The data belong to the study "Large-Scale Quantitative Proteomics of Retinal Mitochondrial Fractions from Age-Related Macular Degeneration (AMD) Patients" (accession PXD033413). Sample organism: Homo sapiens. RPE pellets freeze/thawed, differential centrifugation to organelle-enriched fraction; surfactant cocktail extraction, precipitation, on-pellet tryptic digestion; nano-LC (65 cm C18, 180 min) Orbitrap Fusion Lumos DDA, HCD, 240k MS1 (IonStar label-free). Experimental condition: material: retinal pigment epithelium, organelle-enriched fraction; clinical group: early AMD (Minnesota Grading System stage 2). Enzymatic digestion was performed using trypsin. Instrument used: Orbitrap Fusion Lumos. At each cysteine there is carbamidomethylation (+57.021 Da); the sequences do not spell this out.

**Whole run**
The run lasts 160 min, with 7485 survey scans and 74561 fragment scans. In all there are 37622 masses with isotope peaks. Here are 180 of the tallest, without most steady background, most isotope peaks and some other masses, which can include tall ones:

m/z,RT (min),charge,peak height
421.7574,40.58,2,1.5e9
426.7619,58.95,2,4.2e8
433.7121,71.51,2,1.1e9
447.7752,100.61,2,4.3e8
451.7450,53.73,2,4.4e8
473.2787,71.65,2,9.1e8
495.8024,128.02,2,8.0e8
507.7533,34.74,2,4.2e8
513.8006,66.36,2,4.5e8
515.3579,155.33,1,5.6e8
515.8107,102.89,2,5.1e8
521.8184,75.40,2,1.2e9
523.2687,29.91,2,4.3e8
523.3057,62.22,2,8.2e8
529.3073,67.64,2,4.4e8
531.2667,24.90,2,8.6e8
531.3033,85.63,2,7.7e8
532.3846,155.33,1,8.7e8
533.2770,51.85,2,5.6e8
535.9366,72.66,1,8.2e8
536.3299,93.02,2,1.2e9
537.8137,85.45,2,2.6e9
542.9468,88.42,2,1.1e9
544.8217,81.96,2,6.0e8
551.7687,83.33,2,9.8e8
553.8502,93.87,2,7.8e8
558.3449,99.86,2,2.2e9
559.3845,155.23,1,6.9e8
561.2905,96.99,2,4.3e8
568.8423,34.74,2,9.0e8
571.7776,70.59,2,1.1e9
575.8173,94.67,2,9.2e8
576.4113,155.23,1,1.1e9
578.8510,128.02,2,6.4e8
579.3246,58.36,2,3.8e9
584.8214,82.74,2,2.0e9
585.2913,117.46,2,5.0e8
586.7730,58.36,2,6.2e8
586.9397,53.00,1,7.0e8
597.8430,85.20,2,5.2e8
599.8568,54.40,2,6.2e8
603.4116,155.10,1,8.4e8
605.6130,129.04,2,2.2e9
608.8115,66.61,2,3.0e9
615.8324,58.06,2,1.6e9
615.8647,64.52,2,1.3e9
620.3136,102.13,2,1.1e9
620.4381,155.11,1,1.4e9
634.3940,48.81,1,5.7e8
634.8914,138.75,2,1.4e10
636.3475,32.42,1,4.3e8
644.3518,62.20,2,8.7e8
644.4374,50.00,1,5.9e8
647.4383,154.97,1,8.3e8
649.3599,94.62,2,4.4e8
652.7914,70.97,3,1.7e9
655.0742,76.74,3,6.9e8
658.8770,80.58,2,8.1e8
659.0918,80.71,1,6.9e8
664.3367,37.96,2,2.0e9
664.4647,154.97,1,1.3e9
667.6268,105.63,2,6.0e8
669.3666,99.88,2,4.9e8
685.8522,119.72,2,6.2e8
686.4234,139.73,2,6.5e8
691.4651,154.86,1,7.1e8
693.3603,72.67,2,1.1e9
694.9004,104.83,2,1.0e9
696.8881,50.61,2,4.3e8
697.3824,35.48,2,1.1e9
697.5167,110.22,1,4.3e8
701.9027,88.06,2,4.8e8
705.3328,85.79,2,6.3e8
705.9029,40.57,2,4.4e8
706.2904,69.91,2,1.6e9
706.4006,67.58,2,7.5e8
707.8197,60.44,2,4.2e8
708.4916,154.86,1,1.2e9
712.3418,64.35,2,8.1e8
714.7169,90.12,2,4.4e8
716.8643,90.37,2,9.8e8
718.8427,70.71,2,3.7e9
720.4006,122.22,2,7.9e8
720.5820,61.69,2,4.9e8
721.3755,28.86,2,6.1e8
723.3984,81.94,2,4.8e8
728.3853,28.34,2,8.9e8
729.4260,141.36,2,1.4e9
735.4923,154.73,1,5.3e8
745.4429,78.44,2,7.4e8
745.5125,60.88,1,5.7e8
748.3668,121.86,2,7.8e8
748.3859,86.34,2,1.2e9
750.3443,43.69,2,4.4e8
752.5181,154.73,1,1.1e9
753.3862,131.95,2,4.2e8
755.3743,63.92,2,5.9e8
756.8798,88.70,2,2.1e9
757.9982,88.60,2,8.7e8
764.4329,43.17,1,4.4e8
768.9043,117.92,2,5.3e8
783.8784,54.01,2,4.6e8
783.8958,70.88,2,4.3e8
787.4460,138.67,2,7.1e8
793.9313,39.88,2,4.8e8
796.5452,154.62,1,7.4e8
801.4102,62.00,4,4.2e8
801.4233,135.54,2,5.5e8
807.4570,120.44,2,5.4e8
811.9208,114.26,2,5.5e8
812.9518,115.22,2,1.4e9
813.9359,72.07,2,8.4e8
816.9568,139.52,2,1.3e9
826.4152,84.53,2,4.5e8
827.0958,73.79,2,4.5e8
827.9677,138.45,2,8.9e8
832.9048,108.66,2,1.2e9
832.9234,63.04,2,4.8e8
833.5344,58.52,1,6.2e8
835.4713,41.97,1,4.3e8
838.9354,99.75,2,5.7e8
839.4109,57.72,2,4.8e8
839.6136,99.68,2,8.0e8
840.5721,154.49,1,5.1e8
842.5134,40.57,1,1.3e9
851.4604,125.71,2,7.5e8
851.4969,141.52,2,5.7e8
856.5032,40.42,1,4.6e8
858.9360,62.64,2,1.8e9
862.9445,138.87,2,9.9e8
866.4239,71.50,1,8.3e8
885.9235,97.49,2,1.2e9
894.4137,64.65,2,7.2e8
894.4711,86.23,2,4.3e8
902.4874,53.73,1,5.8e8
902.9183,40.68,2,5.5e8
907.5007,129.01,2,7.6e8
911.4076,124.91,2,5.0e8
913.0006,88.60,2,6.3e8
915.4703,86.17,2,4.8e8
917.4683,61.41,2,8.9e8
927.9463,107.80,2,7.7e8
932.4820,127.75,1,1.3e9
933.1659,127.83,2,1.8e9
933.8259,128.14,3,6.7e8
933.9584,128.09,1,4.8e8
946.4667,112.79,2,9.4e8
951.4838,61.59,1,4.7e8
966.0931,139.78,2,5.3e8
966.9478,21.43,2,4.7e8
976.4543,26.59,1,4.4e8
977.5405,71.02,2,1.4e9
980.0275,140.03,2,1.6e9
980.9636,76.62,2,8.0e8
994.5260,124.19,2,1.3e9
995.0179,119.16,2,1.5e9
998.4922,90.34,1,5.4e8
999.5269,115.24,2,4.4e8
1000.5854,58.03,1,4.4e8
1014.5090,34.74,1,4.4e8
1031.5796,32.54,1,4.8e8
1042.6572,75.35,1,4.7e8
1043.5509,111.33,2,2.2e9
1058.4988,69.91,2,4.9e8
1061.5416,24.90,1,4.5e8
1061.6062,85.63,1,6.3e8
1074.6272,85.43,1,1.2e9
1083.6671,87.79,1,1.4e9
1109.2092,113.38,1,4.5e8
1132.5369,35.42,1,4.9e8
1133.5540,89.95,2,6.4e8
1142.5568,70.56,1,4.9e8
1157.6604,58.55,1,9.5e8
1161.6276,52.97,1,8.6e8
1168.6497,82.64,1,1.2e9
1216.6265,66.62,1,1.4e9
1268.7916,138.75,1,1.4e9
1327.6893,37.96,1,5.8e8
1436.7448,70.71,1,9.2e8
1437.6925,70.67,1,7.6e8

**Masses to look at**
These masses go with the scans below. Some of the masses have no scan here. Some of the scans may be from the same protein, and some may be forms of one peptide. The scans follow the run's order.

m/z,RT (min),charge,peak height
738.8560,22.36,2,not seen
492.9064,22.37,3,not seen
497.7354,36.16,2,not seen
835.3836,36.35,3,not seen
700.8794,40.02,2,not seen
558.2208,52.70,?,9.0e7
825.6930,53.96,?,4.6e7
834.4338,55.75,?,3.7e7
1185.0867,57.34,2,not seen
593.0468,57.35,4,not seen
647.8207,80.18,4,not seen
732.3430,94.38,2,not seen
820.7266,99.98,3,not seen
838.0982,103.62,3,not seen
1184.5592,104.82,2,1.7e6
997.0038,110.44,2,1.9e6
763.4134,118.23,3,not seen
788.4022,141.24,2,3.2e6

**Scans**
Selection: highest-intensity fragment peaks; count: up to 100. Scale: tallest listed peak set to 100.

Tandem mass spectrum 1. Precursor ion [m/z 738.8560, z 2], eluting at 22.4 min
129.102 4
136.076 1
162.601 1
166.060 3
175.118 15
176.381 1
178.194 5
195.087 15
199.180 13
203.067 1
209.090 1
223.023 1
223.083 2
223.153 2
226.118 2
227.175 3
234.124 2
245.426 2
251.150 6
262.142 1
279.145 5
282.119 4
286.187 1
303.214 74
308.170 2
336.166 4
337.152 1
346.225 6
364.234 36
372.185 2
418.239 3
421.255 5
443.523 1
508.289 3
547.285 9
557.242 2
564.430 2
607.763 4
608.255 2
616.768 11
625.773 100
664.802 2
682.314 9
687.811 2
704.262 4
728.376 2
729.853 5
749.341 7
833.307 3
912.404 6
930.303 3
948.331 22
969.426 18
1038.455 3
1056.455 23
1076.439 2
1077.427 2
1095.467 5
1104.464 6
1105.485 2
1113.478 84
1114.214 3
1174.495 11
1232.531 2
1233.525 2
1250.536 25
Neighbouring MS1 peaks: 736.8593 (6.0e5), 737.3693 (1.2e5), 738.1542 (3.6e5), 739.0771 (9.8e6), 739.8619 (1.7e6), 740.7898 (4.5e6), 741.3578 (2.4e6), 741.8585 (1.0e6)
Fragment assignments: 136.076 -> imm Y, 175.118 -> y1, 195.087 -> internal-HG, 199.180 -> a2, 203.067 -> internal-SD, 223.153 -> internal-IH-28, 227.175 -> b2, 251.150 -> internal-IH, 282.119 -> internal-HGS, 286.187 -> y2-17, 303.214 -> y2, 308.170 -> internal-IHG, 346.225 -> b3-18, 364.234 -> b3, 418.239 -> y3, 421.255 -> b4, 508.289 -> b5, 547.285 -> y4, 557.242 -> y10^2, 616.768 -> y11-18^2, 625.773 -> y11^2, 682.314 -> y12^2, 728.376 -> b7, 729.853 -> precursor-18^2, 749.341 -> y6, 912.404 -> y7, 969.426 -> y8, 1038.455 -> y9-18, 1056.455 -> y9, 1095.467 -> y10-18, 1113.478 -> y10, 1174.495 -> b11, 1232.531 -> y11-18, 1233.525 -> y11-18 M+1, 1250.536 -> y11
Call: IIHGSGYSDEDKR
Reliability: 98%
Alternatives: n/a
Protein: Guanine nucleotide-binding protein G(q) subunit alpha (GNAQ, P50148)

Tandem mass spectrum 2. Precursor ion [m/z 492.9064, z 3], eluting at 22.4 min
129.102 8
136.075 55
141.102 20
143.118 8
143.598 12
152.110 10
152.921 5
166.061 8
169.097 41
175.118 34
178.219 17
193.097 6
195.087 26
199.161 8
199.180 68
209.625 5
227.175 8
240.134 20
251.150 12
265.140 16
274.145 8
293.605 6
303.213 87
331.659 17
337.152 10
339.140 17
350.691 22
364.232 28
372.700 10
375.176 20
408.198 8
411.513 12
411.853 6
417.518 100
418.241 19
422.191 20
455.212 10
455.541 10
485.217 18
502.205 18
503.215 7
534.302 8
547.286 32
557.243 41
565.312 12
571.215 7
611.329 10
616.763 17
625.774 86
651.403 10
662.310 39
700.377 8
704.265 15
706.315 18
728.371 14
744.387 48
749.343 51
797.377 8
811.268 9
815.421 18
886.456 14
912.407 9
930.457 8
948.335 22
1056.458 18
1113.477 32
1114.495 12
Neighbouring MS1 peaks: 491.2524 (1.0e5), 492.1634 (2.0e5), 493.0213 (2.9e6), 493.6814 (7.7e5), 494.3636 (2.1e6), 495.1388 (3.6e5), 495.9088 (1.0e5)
Same neutral mass as scan 1, at another charge and at about the same time. Shared peaks include that scan's y3, y4, y6, y7, y9, y10, y10^2 and y11^2.
Fragment assignments: 136.075 -> imm Y, 143.598 -> y2-17^2, 152.110 -> y2^2, 175.118 -> y1, 195.087 -> internal-HG, 199.180 -> a2, 209.625 -> y3^2, 227.175 -> b2, 251.150 -> internal-IH, 265.140 -> y4-18^2, 274.145 -> y4^2, 303.213 -> y2, 331.659 -> y5^2, 339.140 -> internal-HGSG, 364.232 -> b3, 375.176 -> y6^2, 417.518 -> y11^3, 418.241 -> y3, 455.212 -> y12^3, 485.217 -> y8^2, 547.286 -> y4, 557.243 -> y10^2, 565.312 -> b6, 616.763 -> y11-18^2, 625.774 -> y11^2, 662.310 -> y5, 700.377 -> a7, 728.371 -> b7, 749.343 -> y6, 912.407 -> y7, 1056.458 -> y9, 1113.477 -> y10
Call: IIHGSGYSDEDKR
Reliability: 98%
Alternatives: n/a
Protein: Guanine nucleotide-binding protein G(q) subunit alpha (GNAQ, P50148)

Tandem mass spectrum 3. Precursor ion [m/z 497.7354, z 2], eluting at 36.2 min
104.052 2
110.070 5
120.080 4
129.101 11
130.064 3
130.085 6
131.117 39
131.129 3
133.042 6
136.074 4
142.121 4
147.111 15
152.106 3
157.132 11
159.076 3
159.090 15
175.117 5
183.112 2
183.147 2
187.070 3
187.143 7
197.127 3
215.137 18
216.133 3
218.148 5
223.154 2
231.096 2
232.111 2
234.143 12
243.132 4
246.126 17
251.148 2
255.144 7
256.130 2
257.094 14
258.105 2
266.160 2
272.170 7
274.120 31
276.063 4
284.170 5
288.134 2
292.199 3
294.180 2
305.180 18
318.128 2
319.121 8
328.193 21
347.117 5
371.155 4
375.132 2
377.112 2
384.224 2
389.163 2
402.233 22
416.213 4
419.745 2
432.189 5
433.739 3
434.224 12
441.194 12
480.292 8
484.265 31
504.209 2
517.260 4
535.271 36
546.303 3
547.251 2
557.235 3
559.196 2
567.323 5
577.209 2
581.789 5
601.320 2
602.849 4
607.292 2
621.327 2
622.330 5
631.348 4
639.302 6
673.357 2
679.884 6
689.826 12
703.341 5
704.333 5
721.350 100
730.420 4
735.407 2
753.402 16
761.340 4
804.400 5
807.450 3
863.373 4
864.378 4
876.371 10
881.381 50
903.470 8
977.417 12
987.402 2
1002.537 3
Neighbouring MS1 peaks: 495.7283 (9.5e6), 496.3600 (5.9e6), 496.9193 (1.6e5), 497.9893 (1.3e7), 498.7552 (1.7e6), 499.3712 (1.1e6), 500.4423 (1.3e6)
Fragment assignments: 129.101 -> y1-18, 130.085 -> y1-17, 133.042 -> imm C(cam), 147.111 -> y1, 159.076 -> internal-SA, 159.090 -> imm W, 218.148 -> y2, 231.096 -> internal-TE, 246.126 -> a2, 274.120 -> b2, 288.134 -> internal-WT, 305.180 -> y3, 318.128 -> internal-TES, 319.121 -> internal-CW-28, 347.117 -> internal-CW, 389.163 -> internal-TESA, 416.213 -> y4-18, 432.189 -> y7-18^2, 434.224 -> y4, 441.194 -> y7^2, 504.209 -> internal-WTES, 517.260 -> y5-18, 535.271 -> y5, 577.209 -> internal-CWTE, 703.341 -> y6-18, 721.350 -> y6, 863.373 -> y7-18, 864.378 -> y7-18 M+1, 881.381 -> y7
Call: LCWTESAK
Reliability: 99%
Alternatives: n/a
Protein: Amine oxidase [flavin-containing] B (MAOB, P27338)
Probably mixed in: LTDCVVMRDPASK (3+), giving 215.137 -> b2, 234.143 -> y2, 402.233 -> y4, 673.357 -> y6, 804.400 -> y7, 903.470 -> y8, 1002.537 -> y9

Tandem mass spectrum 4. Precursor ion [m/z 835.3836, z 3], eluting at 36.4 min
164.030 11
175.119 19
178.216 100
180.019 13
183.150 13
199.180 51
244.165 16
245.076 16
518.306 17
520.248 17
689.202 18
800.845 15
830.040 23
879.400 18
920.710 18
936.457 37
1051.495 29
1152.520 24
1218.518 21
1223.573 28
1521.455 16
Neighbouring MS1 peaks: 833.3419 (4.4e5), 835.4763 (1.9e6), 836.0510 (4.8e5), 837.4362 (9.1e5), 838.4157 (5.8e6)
Fragment assignments: -
Call: none found

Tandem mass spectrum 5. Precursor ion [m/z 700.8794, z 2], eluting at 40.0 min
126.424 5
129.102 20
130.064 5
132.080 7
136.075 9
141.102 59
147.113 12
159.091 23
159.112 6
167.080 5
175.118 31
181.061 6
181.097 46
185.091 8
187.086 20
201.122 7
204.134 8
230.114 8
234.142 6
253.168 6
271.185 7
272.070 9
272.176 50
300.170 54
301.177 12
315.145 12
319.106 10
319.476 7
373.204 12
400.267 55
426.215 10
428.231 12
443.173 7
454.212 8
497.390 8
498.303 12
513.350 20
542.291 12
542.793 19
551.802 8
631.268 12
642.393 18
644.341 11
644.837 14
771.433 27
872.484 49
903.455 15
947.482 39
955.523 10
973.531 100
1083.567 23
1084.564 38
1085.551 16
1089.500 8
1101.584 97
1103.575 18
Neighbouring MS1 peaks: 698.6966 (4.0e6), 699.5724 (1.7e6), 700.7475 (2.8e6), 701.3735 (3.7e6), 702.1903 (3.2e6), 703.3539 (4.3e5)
Fragment assignments: 159.091 -> imm W, 175.118 -> y1, 230.114 -> internal-QT, 272.176 -> a2, 300.170 -> b2, 315.145 -> internal-WQ, 400.267 -> y3, 428.231 -> b3, 513.350 -> y4, 542.291 -> y9-18^2, 542.793 -> y9-17^2, 642.393 -> y5, 644.341 -> y10^2, 644.837 -> y10^2 M+1, 771.433 -> y6, 872.484 -> y7, 955.523 -> y8-18, 973.531 -> y8, 1083.567 -> y9-18, 1084.564 -> y9-17, 1101.584 -> y9
Call: LWQTTEEIPKR
Reliability: 99%
Alternatives: n/a
Protein: Large ribosomal subunit protein mL37 (MRPL37, Q9BZE1)

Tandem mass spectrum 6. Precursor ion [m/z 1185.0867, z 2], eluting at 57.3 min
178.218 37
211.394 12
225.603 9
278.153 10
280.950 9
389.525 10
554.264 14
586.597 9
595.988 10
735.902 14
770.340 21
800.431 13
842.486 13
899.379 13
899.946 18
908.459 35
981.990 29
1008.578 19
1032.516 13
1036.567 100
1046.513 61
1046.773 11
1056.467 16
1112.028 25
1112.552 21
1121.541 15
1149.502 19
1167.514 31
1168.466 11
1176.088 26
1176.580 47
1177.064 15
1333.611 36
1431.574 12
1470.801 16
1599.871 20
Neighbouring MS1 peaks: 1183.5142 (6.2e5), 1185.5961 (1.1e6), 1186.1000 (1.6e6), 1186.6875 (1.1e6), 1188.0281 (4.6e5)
Fragment assignments: 278.153 -> y2, 554.264 -> y4, 735.902 -> b14^2, 770.340 -> y6, 800.431 -> b15^2, 842.486 -> b8, 899.379 -> y7, 899.946 -> b17-17^2, 908.459 -> b17^2, 981.990 -> b18^2, 1008.578 -> a10, 1036.567 -> b10, 1046.513 -> b19^2, 1112.028 -> b20^2, 1176.088 -> precursor-18^2, 1176.580 -> precursor-17^2, 1333.611 -> y11, 1470.801 -> b14
Call: RPVGIGVYGHPSHLESEFEMK
Reliability: 90%
Alternatives: n/a
Protein: UPF0669 protein C6orf120 (C6orf120, Q7Z4R8)

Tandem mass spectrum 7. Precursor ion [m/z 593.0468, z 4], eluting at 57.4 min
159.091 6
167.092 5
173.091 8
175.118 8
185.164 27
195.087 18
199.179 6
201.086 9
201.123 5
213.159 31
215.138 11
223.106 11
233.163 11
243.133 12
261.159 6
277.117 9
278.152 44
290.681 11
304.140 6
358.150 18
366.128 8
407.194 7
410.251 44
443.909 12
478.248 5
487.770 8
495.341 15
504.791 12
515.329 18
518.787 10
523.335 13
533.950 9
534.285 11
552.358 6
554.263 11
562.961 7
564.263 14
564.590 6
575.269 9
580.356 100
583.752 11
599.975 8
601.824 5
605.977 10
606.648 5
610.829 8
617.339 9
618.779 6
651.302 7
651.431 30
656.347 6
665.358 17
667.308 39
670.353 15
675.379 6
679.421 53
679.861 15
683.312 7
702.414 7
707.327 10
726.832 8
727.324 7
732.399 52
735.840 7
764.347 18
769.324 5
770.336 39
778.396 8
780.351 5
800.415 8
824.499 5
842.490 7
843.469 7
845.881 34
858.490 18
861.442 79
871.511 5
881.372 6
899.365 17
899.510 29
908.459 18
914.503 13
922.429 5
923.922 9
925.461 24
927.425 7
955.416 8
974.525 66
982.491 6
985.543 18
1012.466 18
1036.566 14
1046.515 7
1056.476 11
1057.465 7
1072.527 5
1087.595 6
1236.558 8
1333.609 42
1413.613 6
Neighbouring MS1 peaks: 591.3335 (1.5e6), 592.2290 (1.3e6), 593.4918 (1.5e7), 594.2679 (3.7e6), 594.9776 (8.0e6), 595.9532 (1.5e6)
Same neutral mass as scan 6, in a different charge state and at about the same time. The peaks in common include scan 6's b10, b15^2, b17^2, b19^2, y2, y4, y6 and y11.
Fragment assignments: 167.092 -> internal-GH-28, 195.087 -> internal-GH, 215.138 -> internal-LE-28, 243.133 -> internal-LE, 277.117 -> internal-EF, 278.152 -> y2, 290.681 -> b6^2, 358.150 -> internal-YGH, 407.194 -> y3, 410.251 -> b4, 495.341 -> a5, 518.787 -> b10^2, 523.335 -> b5, 533.950 -> b15^3, 534.285 -> b15^3 M+1, 552.358 -> a6, 554.263 -> y4, 562.961 -> b16^3, 575.269 -> y9^2, 580.356 -> b6, 601.824 -> b12-18^2, 605.977 -> b17^3, 610.829 -> b12^2, 618.779 -> y10^2, 651.431 -> a7, 667.308 -> y11^2, 670.353 -> b13-18^2, 679.421 -> b7, 683.312 -> y5, 726.832 -> y12-18^2, 727.324 -> y12-17^2, 735.840 -> y12^2, 764.347 -> y13^2, 770.336 -> y6, 800.415 -> b15^2, 842.490 -> b8, 845.881 -> y14^2, 871.511 -> a9, 881.372 -> y7-18, 899.510 -> b9, 908.459 -> b17^2, 923.922 -> y16^2, 1012.466 -> y8, 1036.566 -> b10, 1046.515 -> b19^2, 1236.558 -> y10, 1333.609 -> y11
Call: RPVGIGVYGHPSHLESEFEMK
Reliability: 99%
Alternatives: n/a
Protein: UPF0669 protein C6orf120 (C6orf120, Q7Z4R8)
Probably mixed in: VLIEGSINSVR (2+), giving 175.118 -> y1, 213.159 -> b2, 675.379 -> y6, 732.399 -> y7, 861.442 -> y8, 974.525 -> y9

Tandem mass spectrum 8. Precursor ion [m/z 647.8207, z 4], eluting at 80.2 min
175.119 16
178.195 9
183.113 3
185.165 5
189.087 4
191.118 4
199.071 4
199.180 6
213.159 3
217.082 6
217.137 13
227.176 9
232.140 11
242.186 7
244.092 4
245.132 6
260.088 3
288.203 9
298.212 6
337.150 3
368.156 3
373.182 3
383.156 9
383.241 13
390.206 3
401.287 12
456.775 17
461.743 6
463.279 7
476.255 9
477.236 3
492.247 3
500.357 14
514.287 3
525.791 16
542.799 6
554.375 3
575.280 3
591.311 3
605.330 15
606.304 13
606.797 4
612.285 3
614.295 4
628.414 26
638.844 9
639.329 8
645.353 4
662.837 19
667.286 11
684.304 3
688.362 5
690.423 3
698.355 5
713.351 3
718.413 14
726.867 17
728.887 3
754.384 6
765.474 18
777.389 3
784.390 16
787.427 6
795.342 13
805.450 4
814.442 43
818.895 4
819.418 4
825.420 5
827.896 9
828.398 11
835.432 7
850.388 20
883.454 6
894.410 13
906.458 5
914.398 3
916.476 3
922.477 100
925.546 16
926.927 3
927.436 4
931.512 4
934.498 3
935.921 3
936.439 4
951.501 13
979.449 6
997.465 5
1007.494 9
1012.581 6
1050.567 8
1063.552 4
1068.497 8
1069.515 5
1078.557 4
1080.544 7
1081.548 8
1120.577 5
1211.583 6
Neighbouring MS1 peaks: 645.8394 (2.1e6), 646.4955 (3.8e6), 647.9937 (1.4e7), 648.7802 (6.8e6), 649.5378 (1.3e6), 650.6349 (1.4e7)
Fragment assignments: 175.119 -> y1, 244.092 -> internal-DGA, 260.088 -> internal-SDG, 476.255 -> y8^2, 477.236 -> internal-SFEL, 492.247 -> b4, 605.330 -> b5, 662.837 -> y11^2, 690.423 -> a6, 698.355 -> y12^2, 718.413 -> b6, 726.867 -> y13^2, 787.427 -> b7-18, 805.450 -> b7, 814.442 -> y7, 818.895 -> y15-18^2, 827.896 -> y15^2, 828.398 -> y15^2 M+1, 916.476 -> b8-18, 926.927 -> y17-18^2, 927.436 -> b17-18^2, 936.439 -> b17^2, 951.501 -> y8, 1080.544 -> y9, 1081.548 -> y9 M+1, 1211.583 -> y10
Call: KSFELLSESDGALMEHPEVSQVR
Reliability: 99%
Alternatives: n/a
Protein: Bestrophin-1 (BEST1, O76090)

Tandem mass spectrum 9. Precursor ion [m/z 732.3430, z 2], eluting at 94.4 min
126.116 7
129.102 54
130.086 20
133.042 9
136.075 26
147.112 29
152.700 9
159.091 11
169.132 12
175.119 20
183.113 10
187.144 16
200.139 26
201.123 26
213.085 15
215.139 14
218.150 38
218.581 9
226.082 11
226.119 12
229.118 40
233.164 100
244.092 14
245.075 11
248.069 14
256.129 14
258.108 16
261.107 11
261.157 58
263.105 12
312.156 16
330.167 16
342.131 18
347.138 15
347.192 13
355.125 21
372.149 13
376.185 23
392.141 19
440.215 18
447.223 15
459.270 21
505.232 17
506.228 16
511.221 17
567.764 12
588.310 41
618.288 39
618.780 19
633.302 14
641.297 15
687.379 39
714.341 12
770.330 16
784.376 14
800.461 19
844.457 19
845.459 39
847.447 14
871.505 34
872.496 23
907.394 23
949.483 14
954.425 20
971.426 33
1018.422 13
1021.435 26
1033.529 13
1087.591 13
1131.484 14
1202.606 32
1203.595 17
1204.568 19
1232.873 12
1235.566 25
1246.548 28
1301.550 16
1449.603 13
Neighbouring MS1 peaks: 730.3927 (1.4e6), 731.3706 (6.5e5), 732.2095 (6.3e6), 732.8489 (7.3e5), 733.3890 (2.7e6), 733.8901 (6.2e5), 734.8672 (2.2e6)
Fragment assignments: 129.102 -> y1-18, 130.086 -> y1-17, 136.075 -> imm Y, 147.112 -> y1, 200.139 -> y2-18, 201.123 -> a2, 218.150 -> y2, 229.118 -> b2, 312.156 -> b3-18, 330.167 -> b3, 347.192 -> y3, 511.221 -> y8^2, 567.764 -> y9^2, 618.288 -> y10^2, 641.297 -> y5, 770.330 -> y6, 907.394 -> y7, 954.425 -> b8, 1021.435 -> y8, 1235.566 -> y10, 1246.548 -> b10
Call: VETLNHEMYEAK
Reliability: 99%
Alternatives: n/a
Protein: Amine oxidase [flavin-containing] B (MAOB, P27338)

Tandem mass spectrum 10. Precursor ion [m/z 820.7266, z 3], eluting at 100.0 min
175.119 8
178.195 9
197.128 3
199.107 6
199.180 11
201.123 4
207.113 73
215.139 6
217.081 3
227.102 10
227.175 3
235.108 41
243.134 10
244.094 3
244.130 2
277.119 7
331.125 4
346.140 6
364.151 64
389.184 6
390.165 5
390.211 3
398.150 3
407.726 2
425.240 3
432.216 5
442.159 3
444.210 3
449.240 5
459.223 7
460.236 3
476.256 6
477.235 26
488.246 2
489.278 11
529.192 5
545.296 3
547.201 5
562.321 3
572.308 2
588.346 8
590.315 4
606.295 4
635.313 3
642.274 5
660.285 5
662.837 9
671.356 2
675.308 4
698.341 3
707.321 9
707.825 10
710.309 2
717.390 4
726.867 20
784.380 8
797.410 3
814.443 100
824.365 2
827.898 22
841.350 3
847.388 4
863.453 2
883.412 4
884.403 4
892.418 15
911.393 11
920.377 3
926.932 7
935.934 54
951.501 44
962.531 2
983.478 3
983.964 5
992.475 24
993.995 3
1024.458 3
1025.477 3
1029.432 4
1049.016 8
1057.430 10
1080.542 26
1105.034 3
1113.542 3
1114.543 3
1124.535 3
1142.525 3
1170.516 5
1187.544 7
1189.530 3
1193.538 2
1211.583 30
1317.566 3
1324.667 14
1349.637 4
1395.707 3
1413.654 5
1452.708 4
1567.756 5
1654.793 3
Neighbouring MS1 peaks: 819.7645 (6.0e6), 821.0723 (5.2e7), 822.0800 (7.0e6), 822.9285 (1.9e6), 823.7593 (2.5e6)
Relative to scan 8, this peptide measures about 128.10 Da lighter. Recurring here: that scan's y7, y8, y8^2, y9, y10, y11^2, y13^2 and y15^2. Shifted by that mass: that scan's b4 to 364.151 (b3 here), b5 to 477.235 (b4 here), b6 to 590.315 (b5 here).
Fragment assignments: 175.119 -> y1, 199.107 -> internal-PE-28, 199.180 -> internal-LL-28, 201.123 -> internal-LS, 207.113 -> a2, 215.139 -> internal-EL-28, 217.081 -> internal-SE, 227.102 -> internal-PE, 227.175 -> internal-LL, 235.108 -> b2, 243.134 -> internal-EL, 244.094 -> internal-DGA, 277.119 -> internal-FE, 331.125 -> internal-SDGA, 346.140 -> b3-18, 364.151 -> b3, 398.150 -> internal-MEH, 407.726 -> y7^2, 444.210 -> internal-EVSQ, 449.240 -> a4, 459.223 -> b4-18, 476.256 -> y8^2, 477.235 -> b4, 489.278 -> y4, 562.321 -> a5, 572.308 -> b5-18, 588.346 -> y5, 590.315 -> b5, 606.295 -> y10^2, 662.837 -> y11^2, 717.390 -> y6, 726.867 -> y13^2, 784.380 -> y14^2, 797.410 -> y7-17, 814.443 -> y7, 827.898 -> y15^2, 883.412 -> y16-18^2, 892.418 -> y16^2, 926.932 -> y17-18^2, 935.934 -> y17^2, 951.501 -> y8, 983.478 -> y18-18^2, 983.964 -> y18-17^2, 992.475 -> y18^2, 1049.016 -> y19^2, 1080.542 -> y9, 1105.034 -> y20-17^2, 1113.542 -> y20^2, 1211.583 -> y10, 1324.667 -> y11, 1395.707 -> y12, 1567.756 -> y14, 1654.793 -> y15
Call: SFELLSESDGALMEHPEVSQVR
Reliability: 99%
Alternatives: n/a
Protein: Bestrophin-1 (BEST1, O76090)

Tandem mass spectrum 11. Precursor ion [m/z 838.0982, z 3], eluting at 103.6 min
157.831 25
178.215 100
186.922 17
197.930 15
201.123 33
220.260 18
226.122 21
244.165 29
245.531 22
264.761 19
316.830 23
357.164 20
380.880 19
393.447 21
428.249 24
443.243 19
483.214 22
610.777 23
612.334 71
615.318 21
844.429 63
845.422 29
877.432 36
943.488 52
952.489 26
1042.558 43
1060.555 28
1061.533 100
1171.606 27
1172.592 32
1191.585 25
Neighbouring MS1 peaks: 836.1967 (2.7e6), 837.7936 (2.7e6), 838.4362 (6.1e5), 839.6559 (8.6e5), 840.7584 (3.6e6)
Fragment assignments: 244.165 -> y2, 428.249 -> y4, 483.214 -> b4-18, 612.334 -> y6, 844.429 -> y8, 943.488 -> y9, 1042.558 -> y10, 1171.606 -> y11
Call: ENKEEELIDKLEVVTMPSPSPK
Reliability: 90%
Alternatives: n/a
Protein: Methionyl-tRNA formyltransferase, mitochondrial (MTFMT, Q96DP5)

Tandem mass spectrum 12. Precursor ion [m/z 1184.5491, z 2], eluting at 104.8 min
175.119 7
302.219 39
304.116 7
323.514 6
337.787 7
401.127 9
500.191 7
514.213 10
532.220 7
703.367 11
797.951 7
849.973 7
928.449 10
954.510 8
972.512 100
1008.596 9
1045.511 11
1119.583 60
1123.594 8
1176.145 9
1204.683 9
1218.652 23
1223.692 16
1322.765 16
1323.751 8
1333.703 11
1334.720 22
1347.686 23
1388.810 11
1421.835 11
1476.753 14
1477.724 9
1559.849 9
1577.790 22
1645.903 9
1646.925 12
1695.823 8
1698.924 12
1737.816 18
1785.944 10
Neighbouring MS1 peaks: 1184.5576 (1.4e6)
Fragment assignments: 302.219 -> y2, 304.116 -> internal-SDT, 703.367 -> y7, 954.510 -> y10-18, 972.512 -> y10, 1119.583 -> y11, 1218.652 -> y12, 1347.686 -> y13, 1577.790 -> y15, 1737.816 -> y16
Call: VDSDTLCTEEVFPTAGAGTDLR[Methyl]
Reliability: 25%
Alternatives: VDSDTLCTEEVFPTAGAGTD[Methyl]LR, 5%; anything else, 70%
The fragments leave the site open.
Protein: NADH-ubiquinone oxidoreductase 75 kDa subunit, mitochondrial (NDUFS1, P28331), if the peptide is right

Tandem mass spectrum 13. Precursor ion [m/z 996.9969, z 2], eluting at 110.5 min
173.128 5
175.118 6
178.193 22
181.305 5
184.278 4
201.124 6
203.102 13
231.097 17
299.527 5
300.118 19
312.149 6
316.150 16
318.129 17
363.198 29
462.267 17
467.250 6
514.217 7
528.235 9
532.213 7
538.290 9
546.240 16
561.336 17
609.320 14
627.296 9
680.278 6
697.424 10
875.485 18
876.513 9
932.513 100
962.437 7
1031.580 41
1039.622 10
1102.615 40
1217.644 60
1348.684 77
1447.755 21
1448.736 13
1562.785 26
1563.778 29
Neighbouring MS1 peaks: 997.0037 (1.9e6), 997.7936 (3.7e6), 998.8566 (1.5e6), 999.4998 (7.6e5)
Fragment assignments: 173.128 -> internal-SI-28, 175.118 -> y1, 201.124 -> internal-SI, 203.102 -> a2, 231.097 -> b2, 300.118 -> b3-18, 316.150 -> internal-SID, 318.129 -> b3, 363.198 -> y3, 462.267 -> y4, 528.235 -> b5-18, 546.240 -> b5, 561.336 -> y5, 609.320 -> y12^2, 627.296 -> b6-18, 875.485 -> y8, 932.513 -> y9, 1031.580 -> y10, 1102.615 -> y11, 1217.644 -> y12, 1348.684 -> y13, 1447.755 -> y14, 1562.785 -> y15, 1563.778 -> y15 M+1
Call: TESIDVMDAVGSNIVVSTR
Reliability: 99%
Alternatives: n/a
Protein: NADH-ubiquinone oxidoreductase 75 kDa subunit, mitochondrial (NDUFS1, P28331)

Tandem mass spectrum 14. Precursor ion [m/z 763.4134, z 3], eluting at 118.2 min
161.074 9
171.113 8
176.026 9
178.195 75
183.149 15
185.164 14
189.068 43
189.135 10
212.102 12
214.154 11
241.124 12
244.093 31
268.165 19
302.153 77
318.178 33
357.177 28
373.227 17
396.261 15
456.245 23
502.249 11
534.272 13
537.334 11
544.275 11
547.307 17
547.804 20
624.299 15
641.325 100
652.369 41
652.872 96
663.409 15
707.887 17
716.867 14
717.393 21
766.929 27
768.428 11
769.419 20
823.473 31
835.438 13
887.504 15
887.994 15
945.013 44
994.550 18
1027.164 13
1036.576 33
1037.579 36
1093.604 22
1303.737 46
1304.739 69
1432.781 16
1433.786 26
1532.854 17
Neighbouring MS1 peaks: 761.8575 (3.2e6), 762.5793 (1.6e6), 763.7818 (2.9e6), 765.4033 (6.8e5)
Fragment assignments: 161.074 -> a2, 189.068 -> b2, 189.135 -> y1, 212.102 -> internal-GPG, 268.165 -> internal-PLG, 302.153 -> b3, 318.178 -> y2, 357.177 -> internal-DQL, 396.261 -> internal-PGLK, 456.245 -> internal-LVDQ, 544.275 -> y4, 547.307 -> y10^2, 547.804 -> y10^2 M+1, 624.299 -> y5-17, 641.325 -> y5, 652.369 -> y12^2, 707.887 -> y13-18^2, 769.419 -> y6, 1036.576 -> y9, 1037.579 -> y9 M+1, 1093.604 -> y10, 1303.737 -> y12, 1304.739 -> y12 M+1, 1432.781 -> y13, 1433.786 -> y13 M+1
Call: MGLVDQLVEPLGPGLKPPEER[Methyl]
Reliability: 75%
Alternatives: MGLVDQLVEPLGPGLKPPEE[Methyl]R, 15%
The fragments leave the site open.
Protein: Trifunctional enzyme subunit alpha, mitochondrial (HADHA, P40939)

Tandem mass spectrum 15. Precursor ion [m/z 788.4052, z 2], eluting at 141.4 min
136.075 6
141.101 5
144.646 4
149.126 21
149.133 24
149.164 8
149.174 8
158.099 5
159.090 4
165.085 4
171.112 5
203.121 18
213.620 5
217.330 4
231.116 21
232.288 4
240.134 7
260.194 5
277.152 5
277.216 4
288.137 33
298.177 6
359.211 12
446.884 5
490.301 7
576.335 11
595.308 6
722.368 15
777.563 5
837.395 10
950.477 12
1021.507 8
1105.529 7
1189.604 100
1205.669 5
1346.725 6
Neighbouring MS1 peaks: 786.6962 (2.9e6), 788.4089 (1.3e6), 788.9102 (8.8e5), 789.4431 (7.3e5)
Fragment assignments: 203.121 -> a2, 231.116 -> b2, 240.134 -> internal-PAA, 288.137 -> b3, 595.308 -> y11^2, 722.368 -> y6, 837.395 -> y7, 950.477 -> y8, 1021.507 -> y9, 1189.604 -> y11
Call: MVGVPAALDMMLTGR[Methyl]
Reliability: 80%
Alternatives: anything else, 20%
Protein: Trifunctional enzyme subunit alpha, mitochondrial (HADHA, P40939), if the peptide is right

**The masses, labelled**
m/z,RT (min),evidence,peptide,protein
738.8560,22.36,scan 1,IIHGSGYSDEDKR,GNAQ
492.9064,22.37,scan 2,IIHGSGYSDEDKR,GNAQ
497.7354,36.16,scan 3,LCWTESAK,MAOB
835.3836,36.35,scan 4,unlabelled,-
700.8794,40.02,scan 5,LWQTTEEIPKR,MRPL37
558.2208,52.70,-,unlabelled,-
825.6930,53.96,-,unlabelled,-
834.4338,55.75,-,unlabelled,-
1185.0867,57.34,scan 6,RPVGIGVYGHPSHLESEFEMK,C6orf120
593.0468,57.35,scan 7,RPVGIGVYGHPSHLESEFEMK,C6orf120
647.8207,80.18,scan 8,KSFELLSESDGALMEHPEVSQVR,BEST1
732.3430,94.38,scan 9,VETLNHEMYEAK,MAOB
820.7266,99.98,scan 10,SFELLSESDGALMEHPEVSQVR,BEST1
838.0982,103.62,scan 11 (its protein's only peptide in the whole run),ENKEEELIDKLEVVTMPSPSPK,MTFMT (rests on one peptide)
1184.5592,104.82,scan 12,VDSDTLCTEEVFPTAGAGTDLR[Methyl] (only a guess),"NDUFS1, if the peptide is right"
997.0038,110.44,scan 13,TESIDVMDAVGSNIVVSTR,NDUFS1
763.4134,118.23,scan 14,MGLVDQLVEPLGPGLKPPEER[Methyl] (site uncertain),HADHA
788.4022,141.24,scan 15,MVGVPAALDMMLTGR[Methyl] (uncertain),"HADHA, if the peptide is right"

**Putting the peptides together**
- Scans 3 and 9: 2 peptides of Amine oxidase [flavin-containing] B (MAOB, P27338). These scans cover residues 155-162 and 247-258 of its 520 residues.
- Scans 8 and 10: 2 peptides of Bestrophin-1 (BEST1, O76090). These scans cover residues 511-533 of its 585 residues.